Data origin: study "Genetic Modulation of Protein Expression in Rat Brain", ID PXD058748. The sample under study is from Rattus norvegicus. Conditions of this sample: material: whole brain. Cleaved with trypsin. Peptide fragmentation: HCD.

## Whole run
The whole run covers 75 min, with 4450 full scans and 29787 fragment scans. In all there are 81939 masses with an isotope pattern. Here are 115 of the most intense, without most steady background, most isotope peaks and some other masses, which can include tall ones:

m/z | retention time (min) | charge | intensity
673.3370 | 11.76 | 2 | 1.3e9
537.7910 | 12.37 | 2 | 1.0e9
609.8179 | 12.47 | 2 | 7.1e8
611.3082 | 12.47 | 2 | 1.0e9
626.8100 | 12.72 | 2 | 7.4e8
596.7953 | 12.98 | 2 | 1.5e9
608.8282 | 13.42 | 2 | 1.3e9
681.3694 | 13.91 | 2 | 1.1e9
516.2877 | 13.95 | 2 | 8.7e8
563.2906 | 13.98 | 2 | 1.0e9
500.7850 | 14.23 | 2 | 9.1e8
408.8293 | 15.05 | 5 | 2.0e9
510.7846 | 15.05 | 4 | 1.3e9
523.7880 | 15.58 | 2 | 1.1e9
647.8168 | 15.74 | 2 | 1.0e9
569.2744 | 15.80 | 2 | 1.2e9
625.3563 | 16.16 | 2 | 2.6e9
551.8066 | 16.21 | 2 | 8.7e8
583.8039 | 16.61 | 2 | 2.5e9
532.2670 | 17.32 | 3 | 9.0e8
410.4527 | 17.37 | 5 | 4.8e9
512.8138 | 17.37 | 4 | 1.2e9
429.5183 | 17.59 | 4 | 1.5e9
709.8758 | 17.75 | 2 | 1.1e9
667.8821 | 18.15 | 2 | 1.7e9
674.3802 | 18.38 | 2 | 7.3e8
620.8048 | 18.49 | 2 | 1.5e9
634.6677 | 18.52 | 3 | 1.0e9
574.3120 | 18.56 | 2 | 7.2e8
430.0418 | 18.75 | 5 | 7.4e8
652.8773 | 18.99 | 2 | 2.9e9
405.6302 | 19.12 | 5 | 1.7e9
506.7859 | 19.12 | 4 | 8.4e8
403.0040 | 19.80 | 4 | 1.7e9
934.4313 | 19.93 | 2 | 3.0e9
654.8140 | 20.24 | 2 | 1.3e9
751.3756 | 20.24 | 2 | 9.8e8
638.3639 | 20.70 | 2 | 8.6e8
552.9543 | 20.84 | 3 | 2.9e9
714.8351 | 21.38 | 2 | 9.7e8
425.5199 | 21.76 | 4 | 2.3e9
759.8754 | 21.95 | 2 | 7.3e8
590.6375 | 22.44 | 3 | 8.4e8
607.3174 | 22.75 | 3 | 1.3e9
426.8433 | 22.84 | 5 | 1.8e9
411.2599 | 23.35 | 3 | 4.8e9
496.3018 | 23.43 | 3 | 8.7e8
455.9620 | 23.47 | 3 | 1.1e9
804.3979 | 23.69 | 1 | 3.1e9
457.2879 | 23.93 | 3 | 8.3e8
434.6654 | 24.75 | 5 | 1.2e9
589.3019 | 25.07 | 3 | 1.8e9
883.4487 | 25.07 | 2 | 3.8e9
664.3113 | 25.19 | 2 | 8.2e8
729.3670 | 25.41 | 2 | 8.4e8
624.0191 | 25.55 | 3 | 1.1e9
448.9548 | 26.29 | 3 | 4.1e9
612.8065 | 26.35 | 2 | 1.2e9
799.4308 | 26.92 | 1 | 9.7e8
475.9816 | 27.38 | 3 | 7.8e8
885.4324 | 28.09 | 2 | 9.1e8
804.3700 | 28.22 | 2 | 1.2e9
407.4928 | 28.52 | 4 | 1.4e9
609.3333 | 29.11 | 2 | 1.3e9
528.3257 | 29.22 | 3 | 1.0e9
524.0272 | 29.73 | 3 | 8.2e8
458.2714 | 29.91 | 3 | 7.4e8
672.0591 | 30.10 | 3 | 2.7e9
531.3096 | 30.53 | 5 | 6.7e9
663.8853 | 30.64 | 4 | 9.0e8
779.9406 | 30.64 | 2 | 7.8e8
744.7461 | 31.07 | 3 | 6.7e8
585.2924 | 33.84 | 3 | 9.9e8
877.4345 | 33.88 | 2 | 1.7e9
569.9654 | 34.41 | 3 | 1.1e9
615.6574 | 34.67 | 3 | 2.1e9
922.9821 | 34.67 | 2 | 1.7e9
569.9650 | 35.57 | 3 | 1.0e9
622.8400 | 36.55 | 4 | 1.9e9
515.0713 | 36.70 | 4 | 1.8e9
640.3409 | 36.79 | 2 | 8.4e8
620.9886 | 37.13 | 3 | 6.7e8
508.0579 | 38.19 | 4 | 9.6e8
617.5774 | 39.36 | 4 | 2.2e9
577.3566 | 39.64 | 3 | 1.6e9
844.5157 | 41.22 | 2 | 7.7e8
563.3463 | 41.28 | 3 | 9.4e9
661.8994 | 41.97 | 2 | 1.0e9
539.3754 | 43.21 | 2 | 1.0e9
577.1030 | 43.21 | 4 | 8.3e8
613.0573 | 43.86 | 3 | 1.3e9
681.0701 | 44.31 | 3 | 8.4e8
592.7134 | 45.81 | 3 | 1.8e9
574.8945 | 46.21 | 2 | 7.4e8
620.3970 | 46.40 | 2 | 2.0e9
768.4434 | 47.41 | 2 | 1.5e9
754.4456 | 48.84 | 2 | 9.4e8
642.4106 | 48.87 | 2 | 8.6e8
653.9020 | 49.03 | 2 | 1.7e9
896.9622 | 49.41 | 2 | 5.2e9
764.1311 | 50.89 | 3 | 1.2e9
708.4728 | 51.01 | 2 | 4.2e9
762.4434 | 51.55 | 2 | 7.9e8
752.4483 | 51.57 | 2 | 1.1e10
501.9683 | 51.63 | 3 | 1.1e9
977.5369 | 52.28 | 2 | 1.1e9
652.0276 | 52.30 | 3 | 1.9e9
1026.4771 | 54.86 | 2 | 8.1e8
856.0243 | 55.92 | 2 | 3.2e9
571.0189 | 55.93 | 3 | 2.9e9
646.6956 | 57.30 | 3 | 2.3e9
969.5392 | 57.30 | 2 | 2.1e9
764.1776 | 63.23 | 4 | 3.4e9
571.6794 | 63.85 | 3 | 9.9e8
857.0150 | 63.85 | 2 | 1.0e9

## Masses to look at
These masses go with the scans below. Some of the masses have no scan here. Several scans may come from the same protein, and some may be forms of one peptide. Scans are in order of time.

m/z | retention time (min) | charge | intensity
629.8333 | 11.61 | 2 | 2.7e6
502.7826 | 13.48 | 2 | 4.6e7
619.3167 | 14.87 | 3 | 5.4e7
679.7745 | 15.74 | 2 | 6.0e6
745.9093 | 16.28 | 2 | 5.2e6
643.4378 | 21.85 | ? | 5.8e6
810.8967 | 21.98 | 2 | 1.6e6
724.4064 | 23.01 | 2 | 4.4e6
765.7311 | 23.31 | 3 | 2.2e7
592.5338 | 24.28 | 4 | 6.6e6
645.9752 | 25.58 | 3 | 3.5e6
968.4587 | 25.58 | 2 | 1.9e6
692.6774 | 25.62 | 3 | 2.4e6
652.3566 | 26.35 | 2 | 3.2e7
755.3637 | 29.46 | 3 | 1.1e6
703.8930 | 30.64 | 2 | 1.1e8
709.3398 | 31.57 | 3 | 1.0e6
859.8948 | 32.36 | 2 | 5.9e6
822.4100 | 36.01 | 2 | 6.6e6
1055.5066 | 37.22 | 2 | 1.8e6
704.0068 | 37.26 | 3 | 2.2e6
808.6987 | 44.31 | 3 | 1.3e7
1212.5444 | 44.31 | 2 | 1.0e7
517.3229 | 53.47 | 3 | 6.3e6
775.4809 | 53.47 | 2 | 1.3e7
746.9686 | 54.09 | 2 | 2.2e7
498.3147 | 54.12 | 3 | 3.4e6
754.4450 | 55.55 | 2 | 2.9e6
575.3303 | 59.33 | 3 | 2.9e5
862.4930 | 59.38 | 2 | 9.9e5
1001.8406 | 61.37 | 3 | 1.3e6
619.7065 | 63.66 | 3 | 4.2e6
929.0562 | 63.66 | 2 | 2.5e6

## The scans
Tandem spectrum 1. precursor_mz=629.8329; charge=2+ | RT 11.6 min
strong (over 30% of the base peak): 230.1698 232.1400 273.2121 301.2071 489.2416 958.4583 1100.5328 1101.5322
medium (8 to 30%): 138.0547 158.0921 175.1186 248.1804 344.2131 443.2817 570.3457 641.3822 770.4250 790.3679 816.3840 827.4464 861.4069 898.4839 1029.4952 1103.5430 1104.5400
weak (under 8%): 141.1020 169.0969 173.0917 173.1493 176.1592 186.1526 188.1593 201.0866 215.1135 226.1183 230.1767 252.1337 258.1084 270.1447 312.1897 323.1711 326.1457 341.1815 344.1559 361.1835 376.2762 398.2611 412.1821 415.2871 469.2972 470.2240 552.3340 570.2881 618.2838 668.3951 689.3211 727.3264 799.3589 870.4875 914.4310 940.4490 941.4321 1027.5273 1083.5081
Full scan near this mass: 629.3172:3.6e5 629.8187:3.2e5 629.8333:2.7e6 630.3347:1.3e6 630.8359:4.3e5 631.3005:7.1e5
Match: (+229.16)-APATAEGAEGR
Assignment confidence: 99%
Fragment ions:
141.10  int PA-CO
158.09  y1-NH3
169.10  int PA
173.09  int AT
175.12  y1
201.09  int AE
215.11  y2-NH3
230.17  tag ion
232.14  y2
252.13  int PAT-H2O
258.11  int AEG
270.14  int PAT
273.21  a1
301.21  b1
341.18  int PATA
344.16  y3-NH3
361.18  y3
398.26  b2
469.30  b3
470.22  int PATAE
489.24  y5
552.33  b4-H2O
570.35  b4
618.28  y6
641.38  b5
689.32  y7
770.43  b6
790.37  y8
827.45  b7
861.41  y9
870.49  a8
898.48  b8
940.45  y10-H2O
941.43  y10-NH3
958.46  y10
1027.53  b9

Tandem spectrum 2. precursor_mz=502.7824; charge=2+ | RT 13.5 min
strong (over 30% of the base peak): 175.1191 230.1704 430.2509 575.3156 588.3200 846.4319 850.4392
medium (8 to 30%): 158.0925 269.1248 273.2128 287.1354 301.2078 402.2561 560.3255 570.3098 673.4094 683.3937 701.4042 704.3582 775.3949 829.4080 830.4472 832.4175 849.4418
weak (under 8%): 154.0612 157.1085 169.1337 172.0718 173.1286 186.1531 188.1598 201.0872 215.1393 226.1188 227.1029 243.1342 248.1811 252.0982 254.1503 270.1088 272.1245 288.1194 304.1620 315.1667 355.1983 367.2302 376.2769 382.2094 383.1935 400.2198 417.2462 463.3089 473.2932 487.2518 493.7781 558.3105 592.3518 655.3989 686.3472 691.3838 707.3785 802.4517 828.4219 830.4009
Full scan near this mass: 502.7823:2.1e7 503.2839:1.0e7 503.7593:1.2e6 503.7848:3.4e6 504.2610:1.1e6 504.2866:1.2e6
Match: (+229.16)-AEASLER
Assignment confidence: 85%
Competing matches: anything else (15%)
Fragment ions:
157.11  y1-H2O
158.09  y1-NH3
175.12  y1
201.09  int EA
215.14  int LE-CO
230.17  tag ion
243.13  int LE
270.11  int EAS-H2O
273.21  a1
287.14  y2-NH3
288.12  int EAS
301.21  b1
304.16  y2
400.22  y3-NH3
402.26  a2
417.25  y3
430.25  b2
473.29  a3
487.25  y4-NH3
493.78  precursor-H2O²⁺
560.33  a4
570.31  b4-H2O
575.32  y5
588.32  b4
673.41  a5
683.39  b5-H2O
686.35  y6-H2O
701.40  b5
704.36  y6
802.45  a6
830.45  b6

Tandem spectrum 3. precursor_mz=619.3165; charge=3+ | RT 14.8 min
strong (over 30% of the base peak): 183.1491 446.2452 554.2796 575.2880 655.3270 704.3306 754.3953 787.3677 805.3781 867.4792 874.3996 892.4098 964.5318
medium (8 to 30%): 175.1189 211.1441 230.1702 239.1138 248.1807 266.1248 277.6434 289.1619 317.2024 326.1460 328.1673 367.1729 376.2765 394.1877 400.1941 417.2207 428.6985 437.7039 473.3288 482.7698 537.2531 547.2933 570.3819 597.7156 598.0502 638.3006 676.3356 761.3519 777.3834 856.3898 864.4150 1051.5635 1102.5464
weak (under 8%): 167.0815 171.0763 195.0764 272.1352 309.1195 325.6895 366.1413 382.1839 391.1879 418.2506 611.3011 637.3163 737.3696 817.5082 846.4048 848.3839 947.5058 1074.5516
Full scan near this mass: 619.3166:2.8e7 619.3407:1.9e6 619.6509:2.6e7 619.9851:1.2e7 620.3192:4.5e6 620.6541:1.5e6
Match: (+229.16)-SEEETSPLVTHQNR
Assignment confidence: 99%
Fragment ions:
175.12  y1
183.15  int PL-CO
211.14  int PL
230.17  tag ion
239.11  int TH
266.12  int HQ
272.14  y2-NH3
277.64  y4²⁺
289.16  y2
317.20  b1
328.17  y5²⁺
367.17  int THQ
400.19  y3-NH3
417.22  y3
418.25  a2
446.25  b2
482.77  y8²⁺
537.25  y4-NH3
547.29  a3
554.28  y4
575.29  b3
637.32  y5-H2O
638.30  y5-NH3
655.33  y5
676.34  a4
704.33  b4
737.37  y6-NH3
754.40  y6
777.38  a5
787.37  b5-H2O
805.38  b5
864.42  a6
867.48  y7
874.40  b6-H2O
892.41  b6
947.51  y8-NH3
964.53  y8
1051.56  y9
1074.55  a8
1102.55  b8

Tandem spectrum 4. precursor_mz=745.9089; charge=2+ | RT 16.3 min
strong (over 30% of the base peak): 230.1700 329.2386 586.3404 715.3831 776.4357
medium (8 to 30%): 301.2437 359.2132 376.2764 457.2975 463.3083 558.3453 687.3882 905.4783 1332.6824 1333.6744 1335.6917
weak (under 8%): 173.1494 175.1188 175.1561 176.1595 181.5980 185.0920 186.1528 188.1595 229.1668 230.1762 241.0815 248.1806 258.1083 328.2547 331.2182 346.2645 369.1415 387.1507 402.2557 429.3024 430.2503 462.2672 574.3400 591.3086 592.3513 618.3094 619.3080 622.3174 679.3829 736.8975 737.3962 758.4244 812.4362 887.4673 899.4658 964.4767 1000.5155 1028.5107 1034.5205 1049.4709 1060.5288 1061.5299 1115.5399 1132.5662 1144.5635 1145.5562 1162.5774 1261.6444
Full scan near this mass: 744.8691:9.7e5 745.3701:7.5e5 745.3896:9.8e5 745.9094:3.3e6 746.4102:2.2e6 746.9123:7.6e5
Match: (+229.16)-VQEEPSESK(+229.16)
Assignment confidence: 99%
Fragment ions:
185.09  int PS
230.17  tag ion
258.11  int QE
301.24  a1
329.24  b1
369.14  int QEE-H2O
376.28  y1
387.15  int QEE
429.30  a2
457.30  b2
463.31  y2
558.35  a3
574.34  y3-H2O
586.34  b3
592.35  y3
679.38  y4
687.39  a4
715.38  b4
736.90  precursor-H2O²⁺
737.40  precursor-NH3²⁺
758.42  y5-H2O
776.44  y5
812.44  b5
887.47  y6-H2O
899.47  b6
905.48  y6
1000.52  a7
1028.51  b7
1034.52  y7
1115.54  b8
1144.56  y8-H2O
1145.56  y8-NH3
1162.58  y8

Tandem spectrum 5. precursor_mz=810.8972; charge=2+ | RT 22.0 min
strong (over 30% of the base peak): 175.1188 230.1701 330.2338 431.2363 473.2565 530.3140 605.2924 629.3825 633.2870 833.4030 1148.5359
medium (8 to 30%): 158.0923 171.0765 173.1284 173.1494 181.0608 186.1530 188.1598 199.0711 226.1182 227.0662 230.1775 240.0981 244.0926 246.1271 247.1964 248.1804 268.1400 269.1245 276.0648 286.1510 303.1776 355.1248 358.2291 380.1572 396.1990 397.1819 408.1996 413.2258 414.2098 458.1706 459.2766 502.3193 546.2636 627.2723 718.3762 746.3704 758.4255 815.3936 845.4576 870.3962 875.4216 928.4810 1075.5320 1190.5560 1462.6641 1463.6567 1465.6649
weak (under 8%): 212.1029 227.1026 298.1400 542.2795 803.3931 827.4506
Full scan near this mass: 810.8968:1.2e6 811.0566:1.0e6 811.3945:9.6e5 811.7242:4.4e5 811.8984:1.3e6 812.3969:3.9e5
Match: (+229.16)-QDC(+57.02)ISLEDQQR
Assignment confidence: 99%
Fragment ions:
158.09  y1-NH3
175.12  y1
230.17  tag ion
244.09  int DQ
276.06  int DC(+57.02)
286.15  y2-NH3
303.18  y2
330.23  a1
358.23  b1
413.23  y3-H2O
414.21  y3-NH3
431.24  y3
473.26  b2
546.26  y4
605.29  a3
633.29  b3
718.38  a4
746.37  b4
815.39  b5-H2O
833.40  b5
875.42  y7
928.48  b6-H2O
1075.53  b7
1148.54  y9
1190.56  b8

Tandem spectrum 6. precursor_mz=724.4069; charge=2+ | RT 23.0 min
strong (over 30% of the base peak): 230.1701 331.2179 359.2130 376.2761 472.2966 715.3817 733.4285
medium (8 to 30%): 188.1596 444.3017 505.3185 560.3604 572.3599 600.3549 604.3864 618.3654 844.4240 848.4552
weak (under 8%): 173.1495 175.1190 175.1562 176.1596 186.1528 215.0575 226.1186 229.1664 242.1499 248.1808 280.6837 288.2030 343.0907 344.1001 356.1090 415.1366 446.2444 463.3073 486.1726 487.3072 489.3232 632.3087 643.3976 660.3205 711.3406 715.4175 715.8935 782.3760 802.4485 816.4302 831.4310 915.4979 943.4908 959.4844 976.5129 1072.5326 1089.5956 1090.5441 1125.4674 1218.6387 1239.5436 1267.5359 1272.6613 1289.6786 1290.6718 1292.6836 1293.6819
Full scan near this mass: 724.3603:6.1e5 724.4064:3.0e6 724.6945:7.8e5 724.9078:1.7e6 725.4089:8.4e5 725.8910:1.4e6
Match: (+229.16)-ELQDEVEK(+229.16)
Assignment confidence: 70%
Competing matches: anything else (30%)
Fragment ions:
230.17  tag ion
242.15  int LQ
331.22  a1
359.21  b1
376.28  y1
444.30  a2
472.30  b2
487.31  y2-H2O
505.32  y2
572.36  a3
600.35  b3
604.39  y3
715.38  b4
715.42  y4-H2O
715.89  precursor-NH3²⁺
733.43  y4
816.43  a5
831.43  y5-NH3
844.42  b5
848.46  y5
915.50  a6
943.49  b6
959.48  y6-NH3
976.51  y6
1072.53  b7
1089.60  y7

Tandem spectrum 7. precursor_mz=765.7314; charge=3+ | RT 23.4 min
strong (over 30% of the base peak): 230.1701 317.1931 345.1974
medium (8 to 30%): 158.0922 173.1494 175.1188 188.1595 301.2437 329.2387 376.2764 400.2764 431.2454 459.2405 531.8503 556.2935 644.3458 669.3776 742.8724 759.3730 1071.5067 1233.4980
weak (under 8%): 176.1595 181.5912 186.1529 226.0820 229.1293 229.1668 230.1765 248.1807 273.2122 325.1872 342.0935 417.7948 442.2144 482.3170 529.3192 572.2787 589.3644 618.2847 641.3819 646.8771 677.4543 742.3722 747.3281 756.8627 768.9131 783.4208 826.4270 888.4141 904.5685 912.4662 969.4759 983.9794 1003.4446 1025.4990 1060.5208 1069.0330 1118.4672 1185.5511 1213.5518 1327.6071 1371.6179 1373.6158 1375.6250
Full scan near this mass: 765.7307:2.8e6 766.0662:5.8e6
Match: (+229.16)-VAEDDEDDDVETK(+229.16)K(+229.16)
Assignment confidence: 99%
Fragment ions:
230.17  tag ion
301.24  a1
329.24  b1
376.28  y1
400.28  b2
417.79  y3²⁺
482.32  y4²⁺
529.32  b3
531.85  y5²⁺
589.36  y6²⁺
644.35  b4
646.88  y7²⁺
759.37  b5
768.91  y9²⁺
826.43  y10²⁺
888.41  b6
983.98  y13²⁺
1003.44  b7
1118.47  b8
1233.50  b9

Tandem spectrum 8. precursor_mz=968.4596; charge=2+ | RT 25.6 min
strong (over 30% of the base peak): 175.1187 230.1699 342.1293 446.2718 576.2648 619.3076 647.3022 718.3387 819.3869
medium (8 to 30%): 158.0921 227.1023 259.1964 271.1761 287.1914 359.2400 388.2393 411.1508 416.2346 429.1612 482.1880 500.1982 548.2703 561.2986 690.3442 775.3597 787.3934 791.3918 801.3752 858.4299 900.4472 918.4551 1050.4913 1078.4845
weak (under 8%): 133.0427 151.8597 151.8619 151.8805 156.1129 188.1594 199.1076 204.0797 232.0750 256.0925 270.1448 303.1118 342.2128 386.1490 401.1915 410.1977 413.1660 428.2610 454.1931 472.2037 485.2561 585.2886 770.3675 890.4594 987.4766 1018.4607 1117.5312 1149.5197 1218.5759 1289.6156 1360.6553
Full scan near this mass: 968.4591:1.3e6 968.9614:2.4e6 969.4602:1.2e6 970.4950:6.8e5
Match: (+229.16)-GEC(+57.02)AATVC(+57.02)APEDSALR
Assignment confidence: 99%
Fragment ions:
133.04  C(cam) immonium
158.09  y1-NH3
175.12  y1
199.11  int PE-CO
204.08  int C(+57.02)A-CO
227.10  int PE
230.17  tag ion
232.08  int C(+57.02)A
259.20  a1
271.18  y2-NH3
287.19  b1
303.11  int C(+57.02)AA
342.13  int PED
342.21  y3-NH3
359.24  y3
388.24  a2
413.17  int APED
416.23  b2
428.26  y4-H2O
429.16  int PEDS
446.27  y4
500.20  int PEDSA
548.27  a3
561.30  y5
576.26  b3
619.31  a4
647.30  b4
690.34  y6
718.34  b5
770.37  y7-NH3
787.39  y7
791.39  a6
801.38  b6-H2O
819.39  b6
858.43  y8
890.46  a7
900.45  b7-H2O
918.46  b7
1018.46  y9
1050.49  a8
1078.48  b8
1117.53  y10
1149.52  b9
1218.58  y11
1289.62  y12
1360.66  y13

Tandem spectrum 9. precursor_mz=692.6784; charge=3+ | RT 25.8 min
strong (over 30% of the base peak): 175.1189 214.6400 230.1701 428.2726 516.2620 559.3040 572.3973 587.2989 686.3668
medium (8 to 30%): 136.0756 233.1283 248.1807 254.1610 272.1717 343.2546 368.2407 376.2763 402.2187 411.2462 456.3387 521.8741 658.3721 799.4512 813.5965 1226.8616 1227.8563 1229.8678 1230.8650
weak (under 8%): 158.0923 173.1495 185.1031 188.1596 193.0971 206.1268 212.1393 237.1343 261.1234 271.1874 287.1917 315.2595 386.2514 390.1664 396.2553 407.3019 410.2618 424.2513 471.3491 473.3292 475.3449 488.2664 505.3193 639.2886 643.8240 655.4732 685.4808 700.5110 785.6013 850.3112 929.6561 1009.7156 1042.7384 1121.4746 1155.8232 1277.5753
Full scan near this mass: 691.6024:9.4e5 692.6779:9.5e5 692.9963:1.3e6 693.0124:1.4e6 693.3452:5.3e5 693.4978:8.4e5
Match: (+229.16)-GDNAVIPYETDEDPRR
Assignment confidence: 99%
Fragment ions:
136.08  Y immonium
158.09  y1-NH3
175.12  y1
206.13  y3-NH3²⁺
214.64  y3²⁺
230.17  tag ion
233.13  int PY-CO
254.16  int PR
261.12  int PY
287.19  b1
390.17  int PYE
402.22  b2
410.26  y3-H2O
411.25  y3-NH3
428.27  y3
488.27  a3
516.26  b3
559.30  a4
587.30  b4
639.29  y10²⁺
658.37  a5
686.37  b5
799.45  b6
1277.58  y10

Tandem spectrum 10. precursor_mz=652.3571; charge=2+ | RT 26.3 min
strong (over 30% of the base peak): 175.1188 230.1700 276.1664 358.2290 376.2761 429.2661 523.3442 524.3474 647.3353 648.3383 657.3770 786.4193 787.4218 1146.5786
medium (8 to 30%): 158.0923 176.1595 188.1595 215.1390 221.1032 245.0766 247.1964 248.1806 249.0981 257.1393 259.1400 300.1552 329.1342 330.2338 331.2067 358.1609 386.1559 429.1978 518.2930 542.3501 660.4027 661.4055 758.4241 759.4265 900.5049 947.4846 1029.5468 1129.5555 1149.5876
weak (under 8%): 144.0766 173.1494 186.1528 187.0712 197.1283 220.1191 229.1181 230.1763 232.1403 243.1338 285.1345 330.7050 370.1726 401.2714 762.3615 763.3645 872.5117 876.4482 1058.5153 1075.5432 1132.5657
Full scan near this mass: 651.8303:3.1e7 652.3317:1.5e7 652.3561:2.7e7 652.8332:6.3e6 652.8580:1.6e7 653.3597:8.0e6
Match: (+229.16)-ALQDELETR
Assignment confidence: 95%
Fragment ions:
158.09  y1-NH3
175.12  y1
230.17  tag ion
259.14  y2-NH3
276.17  y2
358.16  int DEL
518.29  y4
542.35  b3
647.34  y5
657.38  b4
758.42  a5
762.36  y6
786.42  b5

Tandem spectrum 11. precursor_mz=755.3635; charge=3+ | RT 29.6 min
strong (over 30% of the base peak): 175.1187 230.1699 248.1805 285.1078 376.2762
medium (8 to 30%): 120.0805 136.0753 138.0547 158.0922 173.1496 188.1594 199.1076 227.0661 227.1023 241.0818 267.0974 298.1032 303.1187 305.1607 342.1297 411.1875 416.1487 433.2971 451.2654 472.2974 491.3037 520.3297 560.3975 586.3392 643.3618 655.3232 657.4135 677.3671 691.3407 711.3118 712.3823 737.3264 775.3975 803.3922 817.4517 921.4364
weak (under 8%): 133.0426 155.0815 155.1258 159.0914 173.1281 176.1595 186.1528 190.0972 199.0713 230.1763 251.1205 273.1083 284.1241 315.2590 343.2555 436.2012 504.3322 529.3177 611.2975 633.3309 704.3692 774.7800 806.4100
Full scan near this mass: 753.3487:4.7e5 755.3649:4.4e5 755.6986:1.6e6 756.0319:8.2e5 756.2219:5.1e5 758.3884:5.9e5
Match: (+229.16)-LEGGGC(+57.02)LSGGPEDEGEDK(+229.16)
Assignment confidence: 99%
Fragment ions:
133.04  C(cam) immonium
230.17  tag ion
284.12  int GPE
315.26  a1
342.13  int PED
343.26  b1
376.28  y1
472.30  b2
491.30  y2
529.32  b3
586.34  b4
643.36  b5
677.37  y4
775.40  a6
803.39  b6
806.41  y5
921.44  y6

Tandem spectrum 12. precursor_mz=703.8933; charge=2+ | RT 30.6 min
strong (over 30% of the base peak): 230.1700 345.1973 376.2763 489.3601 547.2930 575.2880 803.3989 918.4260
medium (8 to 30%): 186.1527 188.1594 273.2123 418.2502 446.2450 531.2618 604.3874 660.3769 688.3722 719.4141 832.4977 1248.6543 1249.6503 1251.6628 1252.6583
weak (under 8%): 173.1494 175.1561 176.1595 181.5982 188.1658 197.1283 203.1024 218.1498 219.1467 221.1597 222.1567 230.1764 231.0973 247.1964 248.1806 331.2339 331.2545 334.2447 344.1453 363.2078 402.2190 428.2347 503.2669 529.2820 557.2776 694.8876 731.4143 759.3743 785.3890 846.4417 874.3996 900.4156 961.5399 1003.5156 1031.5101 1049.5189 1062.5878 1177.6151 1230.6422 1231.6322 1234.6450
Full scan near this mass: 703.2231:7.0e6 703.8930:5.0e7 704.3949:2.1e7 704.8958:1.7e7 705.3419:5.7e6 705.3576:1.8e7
Match: (+229.16)-DTEIDDLK(+229.16)
Assignment confidence: 99%
Fragment ions:
203.10  int TE-CO
230.17  tag ion
231.10  int TE
344.15  int IDD
345.20  b1
376.28  y1
418.25  a2
428.23  b2-H2O
446.25  b2
489.36  y2
547.29  a3
557.28  b3-H2O
575.29  b3
604.39  y3
660.38  a4
688.37  b4
694.89  precursor-H2O²⁺
719.41  y4
785.39  b5-H2O
803.40  b5
832.50  y5
900.42  b6-H2O
918.43  b6
961.54  y6
1003.52  a7
1031.51  b7
1062.59  y7

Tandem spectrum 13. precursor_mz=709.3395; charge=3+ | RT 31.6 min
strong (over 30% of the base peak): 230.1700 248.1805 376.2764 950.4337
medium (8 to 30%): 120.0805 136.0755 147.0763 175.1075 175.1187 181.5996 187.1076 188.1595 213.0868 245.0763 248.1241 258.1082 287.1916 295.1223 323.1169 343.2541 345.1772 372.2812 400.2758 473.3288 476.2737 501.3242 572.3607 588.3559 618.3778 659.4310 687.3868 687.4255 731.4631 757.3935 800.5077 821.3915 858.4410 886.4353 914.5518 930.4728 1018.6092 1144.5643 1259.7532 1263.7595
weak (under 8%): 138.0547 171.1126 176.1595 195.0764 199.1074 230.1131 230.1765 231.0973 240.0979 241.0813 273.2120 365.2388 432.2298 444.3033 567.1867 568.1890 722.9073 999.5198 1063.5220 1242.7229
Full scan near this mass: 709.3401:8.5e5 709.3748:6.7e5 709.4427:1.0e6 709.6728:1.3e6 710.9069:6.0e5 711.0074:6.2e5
Match: (+229.16)-M(+15.99)VTEDEITQTESTAPTQ
Assignment confidence: 90%
Fragment ions:
147.08  y1
230.11  y2-H2O
230.17  tag ion
231.10  y2-NH3
248.12  y2
345.18  y3
476.27  b2
757.39  b5-CH4SO
821.39  b5
886.44  b6-CH4SO
950.43  b6
999.52  b7-CH4SO
1063.52  b7

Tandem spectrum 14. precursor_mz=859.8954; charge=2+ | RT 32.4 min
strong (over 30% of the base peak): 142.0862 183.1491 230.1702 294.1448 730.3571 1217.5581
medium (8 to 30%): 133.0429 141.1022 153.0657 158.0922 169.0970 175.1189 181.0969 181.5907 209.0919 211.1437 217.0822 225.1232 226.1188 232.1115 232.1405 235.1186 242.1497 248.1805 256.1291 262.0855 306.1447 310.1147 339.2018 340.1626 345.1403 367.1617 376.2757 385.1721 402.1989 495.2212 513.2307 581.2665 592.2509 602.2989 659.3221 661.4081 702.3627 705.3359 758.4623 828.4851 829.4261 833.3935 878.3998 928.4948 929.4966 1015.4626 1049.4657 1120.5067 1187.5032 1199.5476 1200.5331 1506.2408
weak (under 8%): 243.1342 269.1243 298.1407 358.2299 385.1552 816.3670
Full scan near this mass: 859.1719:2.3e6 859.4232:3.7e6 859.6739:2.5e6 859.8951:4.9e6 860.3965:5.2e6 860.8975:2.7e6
Match: (+42.01)-VTC(+57.02)VPASEQIGC(+57.02)AER
Assignment confidence: 99%
Fragment ions:
133.04  C(cam) immonium
142.09  b1
158.09  y1-NH3
175.12  y1
225.12  b2-H2O
243.13  b2
256.13  int PAS
345.14  int SEQ
385.16  b3-H2O
385.17  int PASE
513.23  int PASEQ
592.25  y5
705.34  y6
816.37  y7-NH3
833.39  y7
1049.47  y9
1120.51  y10
1199.55  y11-H2O
1200.53  y11-NH3
1217.56  y11

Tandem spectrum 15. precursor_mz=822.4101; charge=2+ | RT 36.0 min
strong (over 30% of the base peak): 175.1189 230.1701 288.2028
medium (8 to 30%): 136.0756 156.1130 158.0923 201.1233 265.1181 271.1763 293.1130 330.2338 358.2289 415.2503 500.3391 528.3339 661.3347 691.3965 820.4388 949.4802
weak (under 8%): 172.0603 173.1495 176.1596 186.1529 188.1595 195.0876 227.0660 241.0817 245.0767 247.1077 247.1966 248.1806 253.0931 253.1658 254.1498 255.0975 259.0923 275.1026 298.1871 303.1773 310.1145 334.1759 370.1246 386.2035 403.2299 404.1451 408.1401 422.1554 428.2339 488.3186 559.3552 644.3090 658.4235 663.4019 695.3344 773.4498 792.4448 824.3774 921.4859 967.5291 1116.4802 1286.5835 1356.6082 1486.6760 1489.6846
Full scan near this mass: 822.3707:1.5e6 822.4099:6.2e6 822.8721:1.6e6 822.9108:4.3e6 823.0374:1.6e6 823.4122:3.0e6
Match: (+229.16)-QGIYEEYEDIR
Assignment confidence: 99%
Fragment ions:
136.08  Y immonium
158.09  y1-NH3
175.12  y1
227.07  int ED-H2O
230.17  tag ion
241.08  int EE-H2O
245.08  int ED
259.09  int EE
265.12  int YE-CO
271.18  y2-NH3
275.10  int YE-H2O
288.20  y2
293.11  int YE
330.23  a1
334.18  int GIY
358.23  b1
386.20  y3-NH3
403.23  y3
404.15  int YEE-H2O
408.14  int YED
415.25  b2
422.16  int YEE
500.34  a3
528.33  b3
663.40  a4
691.40  b4
695.33  y5
792.44  a5
820.44  b5
824.38  y6
921.49  a6
949.48  b6
1116.48  y8
1286.58  y10
1356.61  b9

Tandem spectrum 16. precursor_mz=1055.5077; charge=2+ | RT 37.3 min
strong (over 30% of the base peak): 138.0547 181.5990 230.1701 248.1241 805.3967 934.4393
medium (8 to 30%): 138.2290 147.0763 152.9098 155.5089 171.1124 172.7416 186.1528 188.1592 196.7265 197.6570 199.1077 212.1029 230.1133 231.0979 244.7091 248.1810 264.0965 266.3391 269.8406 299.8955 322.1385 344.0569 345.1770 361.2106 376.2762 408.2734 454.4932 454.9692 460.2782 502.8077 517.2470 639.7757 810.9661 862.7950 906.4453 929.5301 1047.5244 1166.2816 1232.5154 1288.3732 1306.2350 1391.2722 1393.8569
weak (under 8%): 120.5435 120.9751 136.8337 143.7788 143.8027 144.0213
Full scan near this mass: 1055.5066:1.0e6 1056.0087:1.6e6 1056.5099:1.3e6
Against scan 13, this peptide measures about 16.00 Da lighter. Recurring here: scan 13's y1, y2 and y3. Shifted by that mass: that scan's b2 to 460.28, b5 to 805.40, b6 to 934.44, b7 to 1047.52.
Match: (+229.16)-MVTEDEITQTESTAPTQ
Assignment confidence: 99%
Fragment ions:
147.08  y1
230.11  y2-H2O
230.17  tag ion
231.10  y2-NH3
248.12  y2
345.18  y3
361.21  b1
460.28  b2
805.40  b5
906.45  a6
934.44  b6
1047.52  b7

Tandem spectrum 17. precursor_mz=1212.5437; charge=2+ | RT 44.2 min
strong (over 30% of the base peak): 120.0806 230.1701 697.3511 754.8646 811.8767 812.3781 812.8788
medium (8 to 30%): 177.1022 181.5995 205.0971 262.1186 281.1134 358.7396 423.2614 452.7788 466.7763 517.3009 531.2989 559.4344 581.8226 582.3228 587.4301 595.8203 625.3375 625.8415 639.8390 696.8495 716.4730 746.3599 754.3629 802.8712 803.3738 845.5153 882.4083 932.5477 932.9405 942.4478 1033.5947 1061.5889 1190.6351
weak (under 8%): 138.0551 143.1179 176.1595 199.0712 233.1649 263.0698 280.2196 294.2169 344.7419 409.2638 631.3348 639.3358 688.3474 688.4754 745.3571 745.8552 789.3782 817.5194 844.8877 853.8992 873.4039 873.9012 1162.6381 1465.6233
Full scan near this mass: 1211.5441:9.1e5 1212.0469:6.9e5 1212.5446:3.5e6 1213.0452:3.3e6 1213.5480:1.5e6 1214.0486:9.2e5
Match: (+229.16)-K(+229.16)EESEESDDDM(+15.99)GFGLFD
Assignment confidence: 99%
Fragment ions:
120.08  F immonium
230.17  tag ion
262.12  int GFG
281.11  y2
559.43  a1
587.43  b1
688.48  a2
696.85  b8²⁺
716.47  b2
745.36  b9-H2O²⁺
745.86  b9-NH3²⁺
746.36  b9-NH3²⁺+i
754.36  b9²⁺
802.87  b10-H2O²⁺
803.37  b10-H2O²⁺+i
811.88  b10²⁺
817.52  a3
845.52  b3
932.55  b4
1033.59  a5
1061.59  b5
1162.64  a6
1190.64  b6

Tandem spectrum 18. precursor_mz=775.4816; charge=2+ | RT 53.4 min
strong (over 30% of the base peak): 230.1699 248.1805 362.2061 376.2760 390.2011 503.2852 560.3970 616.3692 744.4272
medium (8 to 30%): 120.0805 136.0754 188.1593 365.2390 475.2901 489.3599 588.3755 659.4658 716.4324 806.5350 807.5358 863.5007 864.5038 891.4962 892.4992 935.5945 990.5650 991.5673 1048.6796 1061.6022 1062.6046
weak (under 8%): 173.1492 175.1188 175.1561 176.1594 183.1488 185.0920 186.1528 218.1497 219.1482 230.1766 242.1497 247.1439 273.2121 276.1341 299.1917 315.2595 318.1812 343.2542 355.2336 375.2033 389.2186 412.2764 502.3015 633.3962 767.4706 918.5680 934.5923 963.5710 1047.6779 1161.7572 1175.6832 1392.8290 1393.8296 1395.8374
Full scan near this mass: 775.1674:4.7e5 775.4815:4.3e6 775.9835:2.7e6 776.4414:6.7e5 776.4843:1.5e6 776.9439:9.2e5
Match: (+229.16)-C(+57.02)ILQFVAIK(+229.16)
Assignment confidence: 99%
Fragment ions:
120.08  F immonium
219.15  int FV-CO
230.17  tag ion
242.15  int LQ
247.14  int FV
276.13  int QF
318.18  int FVA
355.23  int ILQ
362.21  a1
375.20  int QFV
376.28  y1
389.22  int LQF
390.20  b1
475.29  a2
489.36  y2
502.30  int ILQF
503.29  b2
560.40  y3
588.38  a3
616.37  b3
659.47  y4
716.43  a4
744.43  b4
806.54  y5
863.50  a5
864.50  a5+i
891.50  b5
934.59  y6
990.57  b6
1047.68  y7
1061.60  b7

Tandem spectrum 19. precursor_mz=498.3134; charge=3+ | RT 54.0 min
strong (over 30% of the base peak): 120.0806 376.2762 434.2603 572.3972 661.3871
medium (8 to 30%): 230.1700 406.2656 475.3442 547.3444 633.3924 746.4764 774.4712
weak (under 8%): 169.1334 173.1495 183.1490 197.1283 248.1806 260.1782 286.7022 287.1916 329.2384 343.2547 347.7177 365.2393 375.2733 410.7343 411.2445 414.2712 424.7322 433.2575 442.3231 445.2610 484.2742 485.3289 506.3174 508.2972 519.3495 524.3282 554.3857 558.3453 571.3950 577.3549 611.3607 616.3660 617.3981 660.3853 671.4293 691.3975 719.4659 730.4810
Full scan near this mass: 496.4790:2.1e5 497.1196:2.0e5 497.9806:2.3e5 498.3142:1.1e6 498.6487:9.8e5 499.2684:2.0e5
Match: (+229.16)-GFINIFPVK(+229.16)
Assignment confidence: 99%
Fragment ions:
120.08  F immonium
169.13  int PV-CO
197.13  int PV
230.17  tag ion
286.70  y3²⁺
287.19  b1
376.28  y1
406.27  a2
434.26  b2
475.34  y2
519.35  a3
547.34  b3
554.39  y3-H2O
572.40  y3
633.39  a4
661.39  b4
719.47  y4
746.48  a5
774.47  b5

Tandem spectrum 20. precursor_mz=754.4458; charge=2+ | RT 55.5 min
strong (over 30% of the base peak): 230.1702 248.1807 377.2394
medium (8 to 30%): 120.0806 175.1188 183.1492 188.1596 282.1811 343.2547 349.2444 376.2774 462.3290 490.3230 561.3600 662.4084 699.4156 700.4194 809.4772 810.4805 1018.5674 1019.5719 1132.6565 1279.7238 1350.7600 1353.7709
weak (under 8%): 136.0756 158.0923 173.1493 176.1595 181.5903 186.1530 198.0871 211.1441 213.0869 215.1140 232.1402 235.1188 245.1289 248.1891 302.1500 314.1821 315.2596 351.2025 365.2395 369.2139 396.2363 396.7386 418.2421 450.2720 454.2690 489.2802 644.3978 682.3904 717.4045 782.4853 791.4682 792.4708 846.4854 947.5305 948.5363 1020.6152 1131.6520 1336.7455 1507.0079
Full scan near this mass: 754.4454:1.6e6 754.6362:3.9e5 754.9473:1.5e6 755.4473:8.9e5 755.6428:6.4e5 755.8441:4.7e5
Match: (+229.16)-FLATFPLASVGR
Assignment confidence: 99%
Fragment ions:
120.08  F immonium
158.09  y1-NH3
175.12  y1
215.11  y2-NH3
230.17  tag ion
232.14  y2
282.18  int PLA
314.18  y3-NH3
349.24  a1
369.21  int PLAS
377.24  b1
418.24  y4
462.33  a2
489.28  y5
490.32  b2
561.36  b3
644.40  b4-H2O
662.41  b4
682.39  y7-NH3
699.42  y7
791.47  b5-H2O
809.48  b5
846.49  y8
947.53  y9
1018.57  y10
1131.65  y11

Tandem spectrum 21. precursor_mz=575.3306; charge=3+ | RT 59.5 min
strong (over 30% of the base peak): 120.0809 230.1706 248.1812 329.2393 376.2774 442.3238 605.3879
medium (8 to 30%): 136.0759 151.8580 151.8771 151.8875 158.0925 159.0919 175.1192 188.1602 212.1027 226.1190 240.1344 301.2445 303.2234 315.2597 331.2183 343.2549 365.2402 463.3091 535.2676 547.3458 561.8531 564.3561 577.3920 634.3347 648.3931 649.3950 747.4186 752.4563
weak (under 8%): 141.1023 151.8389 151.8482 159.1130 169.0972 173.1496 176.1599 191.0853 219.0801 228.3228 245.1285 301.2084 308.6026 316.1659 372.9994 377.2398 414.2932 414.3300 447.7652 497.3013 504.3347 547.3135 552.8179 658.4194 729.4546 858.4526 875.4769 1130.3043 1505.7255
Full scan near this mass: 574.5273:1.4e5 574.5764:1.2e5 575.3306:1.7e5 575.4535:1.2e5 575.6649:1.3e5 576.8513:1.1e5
Match: (+229.16)-VLYFPQIVSMAAR
Assignment confidence: 99%
Fragment ions:
120.08  F immonium
136.08  Y immonium
158.09  y1-NH3
175.12  y1
230.17  tag ion
301.24  a1
329.24  b1
414.33  a2
442.32  b2
535.27  y5
577.39  a3
605.39  b3
634.33  y6
747.42  y7
752.46  b4
858.45  y8-NH3
875.48  y8

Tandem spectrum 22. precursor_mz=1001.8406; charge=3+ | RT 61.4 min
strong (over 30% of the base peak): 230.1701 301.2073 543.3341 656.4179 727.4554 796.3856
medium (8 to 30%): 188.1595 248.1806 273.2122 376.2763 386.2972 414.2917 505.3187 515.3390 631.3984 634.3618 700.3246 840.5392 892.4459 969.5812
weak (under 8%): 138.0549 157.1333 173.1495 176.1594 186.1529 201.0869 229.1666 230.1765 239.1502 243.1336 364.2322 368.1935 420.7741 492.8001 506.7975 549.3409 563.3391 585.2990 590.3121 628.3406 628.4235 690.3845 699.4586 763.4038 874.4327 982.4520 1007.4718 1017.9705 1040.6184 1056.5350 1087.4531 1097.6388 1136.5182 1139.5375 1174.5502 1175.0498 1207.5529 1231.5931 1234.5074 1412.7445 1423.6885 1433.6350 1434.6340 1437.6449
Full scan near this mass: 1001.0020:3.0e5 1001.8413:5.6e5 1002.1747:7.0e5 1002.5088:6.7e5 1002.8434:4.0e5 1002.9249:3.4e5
Match: (+229.16)-ALELAIEAGAEDVREAEDEEEEK(+229.16)
Assignment confidence: 99%
Fragment ions:
201.09  int EA
230.17  tag ion
243.13  int LE
273.21  a1
301.21  b1
376.28  y1
386.30  a2
414.29  b2
505.32  y2
515.34  a3
543.33  b3
628.42  a4
634.36  y3
656.42  b4
699.46  a5
727.46  b5
763.40  y4
796.39  y11²⁺
840.54  b6
874.43  y5-H2O
892.45  y5
969.58  b7
982.45  y15²⁺
1007.47  y6
1017.97  y16²⁺
1040.62  b8
1056.54  b18²⁺
1097.64  b9
1136.52  y7
1174.55  y19²⁺
1175.05  y19²⁺+i
1207.55  y8
1412.74  b12

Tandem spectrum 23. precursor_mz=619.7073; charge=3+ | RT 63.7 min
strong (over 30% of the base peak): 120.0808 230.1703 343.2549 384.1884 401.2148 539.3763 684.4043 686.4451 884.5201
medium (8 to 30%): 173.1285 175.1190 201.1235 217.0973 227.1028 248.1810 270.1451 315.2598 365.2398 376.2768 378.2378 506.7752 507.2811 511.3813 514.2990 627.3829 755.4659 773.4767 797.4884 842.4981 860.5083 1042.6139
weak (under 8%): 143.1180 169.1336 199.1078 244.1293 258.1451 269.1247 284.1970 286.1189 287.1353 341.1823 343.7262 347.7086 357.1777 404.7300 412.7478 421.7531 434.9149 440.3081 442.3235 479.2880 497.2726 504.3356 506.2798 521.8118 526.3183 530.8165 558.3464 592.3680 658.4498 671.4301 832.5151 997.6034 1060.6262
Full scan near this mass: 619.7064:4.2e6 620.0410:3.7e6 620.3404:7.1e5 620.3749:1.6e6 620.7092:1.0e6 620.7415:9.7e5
Match: (+229.16)-LPVFSSLSLGLLPER
Assignment confidence: 99%
Fragment ions:
120.08  F immonium
173.13  int SL-CO
175.12  y1
199.11  int PE-CO
201.12  int SL
227.10  int PE
230.17  tag ion
258.15  int SLG
284.20  int LGL
287.14  y2-NH3
315.26  a1
343.25  b1
384.19  y3-NH3
401.21  y3
440.31  b2
497.27  y4-NH3
511.38  a3
514.30  y4
539.38  b3
627.38  y5
658.45  a4
684.40  y6
686.45  b4
755.47  b5-H2O
773.48  b5
797.49  y7
832.52  a6
842.50  b6-H2O
860.51  b6
884.52  y8
997.60  y9
1042.61  b8-H2O
1060.63  b8

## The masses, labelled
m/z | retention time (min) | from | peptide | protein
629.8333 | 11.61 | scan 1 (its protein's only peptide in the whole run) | (+229.16)-APATAEGAEGR | Flcn (rests on one peptide)
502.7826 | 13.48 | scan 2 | (+229.16)-AEASLER | Sae1
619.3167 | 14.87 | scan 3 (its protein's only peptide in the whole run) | (+229.16)-SEEETSPLVTHQNR | Slc1a4 (rests on one peptide)
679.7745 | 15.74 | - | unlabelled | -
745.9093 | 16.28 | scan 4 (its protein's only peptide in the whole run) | (+229.16)-VQEEPSESK(+229.16) | Anks1a (rests on one peptide)
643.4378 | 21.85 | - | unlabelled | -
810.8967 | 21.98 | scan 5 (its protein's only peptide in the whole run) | (+229.16)-QDC(+57.02)ISLEDQQR | Dtx3l (rests on one peptide)
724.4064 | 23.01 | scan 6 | (+229.16)-ELQDEVEK(+229.16) (uncertain) | -
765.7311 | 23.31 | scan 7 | (+229.16)-VAEDDEDDDVETK(+229.16)K(+229.16) | Ptma
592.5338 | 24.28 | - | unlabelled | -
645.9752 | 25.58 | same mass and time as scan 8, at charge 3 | (+229.16)-GEC(+57.02)AATVC(+57.02)APEDSALR | Fam171a1
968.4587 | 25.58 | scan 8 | (+229.16)-GEC(+57.02)AATVC(+57.02)APEDSALR | Fam171a1
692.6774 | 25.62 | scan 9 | (+229.16)-GDNAVIPYETDEDPRR | Arhgap35
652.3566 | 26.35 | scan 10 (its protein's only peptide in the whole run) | (+229.16)-ALQDELETR | Cep112 (rests on one peptide)
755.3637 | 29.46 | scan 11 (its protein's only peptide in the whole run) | (+229.16)-LEGGGC(+57.02)LSGGPEDEGEDK(+229.16) | Erf (rests on one peptide)
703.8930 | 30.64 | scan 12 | (+229.16)-DTEIDDLK(+229.16) | Snph
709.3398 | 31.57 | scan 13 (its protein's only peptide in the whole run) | (+229.16)-M(+15.99)VTEDEITQTESTAPTQ | Mrpl39 (rests on one peptide)
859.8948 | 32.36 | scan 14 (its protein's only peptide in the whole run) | (+42.01)-VTC(+57.02)VPASEQIGC(+57.02)AER | Gba2 (rests on one peptide)
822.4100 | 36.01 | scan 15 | (+229.16)-QGIYEEYEDIR | Ptpn9
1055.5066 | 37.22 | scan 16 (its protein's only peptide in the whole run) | (+229.16)-MVTEDEITQTESTAPTQ | Mrpl39 (rests on one peptide)
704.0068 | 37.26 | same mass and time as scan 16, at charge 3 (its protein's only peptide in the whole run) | (+229.16)-MVTEDEITQTESTAPTQ | Mrpl39 (rests on one peptide)
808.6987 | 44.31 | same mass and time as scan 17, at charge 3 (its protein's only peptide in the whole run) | (+229.16)-K(+229.16)EESEESDDDM(+15.99)GFGLFD | Rplp2 (rests on one peptide)
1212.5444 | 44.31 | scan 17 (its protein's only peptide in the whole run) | (+229.16)-K(+229.16)EESEESDDDM(+15.99)GFGLFD | Rplp2 (rests on one peptide)
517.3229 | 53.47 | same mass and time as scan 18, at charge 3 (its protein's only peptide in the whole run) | (+229.16)-C(+57.02)ILQFVAIK(+229.16) | Nudt9 (rests on one peptide)
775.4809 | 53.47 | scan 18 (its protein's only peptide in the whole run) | (+229.16)-C(+57.02)ILQFVAIK(+229.16) | Nudt9 (rests on one peptide)
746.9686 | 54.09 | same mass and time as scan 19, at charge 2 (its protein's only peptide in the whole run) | (+229.16)-GFINIFPVK(+229.16) | Kit (rests on one peptide)
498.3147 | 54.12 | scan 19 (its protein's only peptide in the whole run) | (+229.16)-GFINIFPVK(+229.16) | Kit (rests on one peptide)
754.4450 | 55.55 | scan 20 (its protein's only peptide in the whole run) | (+229.16)-FLATFPLASVGR | Ptpru (rests on one peptide)
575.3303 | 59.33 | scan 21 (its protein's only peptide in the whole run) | (+229.16)-VLYFPQIVSMAAR | Isoc2 (rests on one peptide)
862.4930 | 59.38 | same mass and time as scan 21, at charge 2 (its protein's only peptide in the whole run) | (+229.16)-VLYFPQIVSMAAR | Isoc2 (rests on one peptide)
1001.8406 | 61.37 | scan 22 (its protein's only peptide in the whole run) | (+229.16)-ALELAIEAGAEDVREAEDEEEEK(+229.16) | Taco1 (rests on one peptide)
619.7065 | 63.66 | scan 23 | (+229.16)-LPVFSSLSLGLLPER | Fam171a1
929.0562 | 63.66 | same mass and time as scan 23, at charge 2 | (+229.16)-LPVFSSLSLGLLPER | Fam171a1

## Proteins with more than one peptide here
- Scans 8 and 23: 2 peptides of Family with sequence similarity 171, member A1 (Fam171a1, A0ABK0M7I5). These scans cover residues 125-139 and 817-832 of its 911 residues.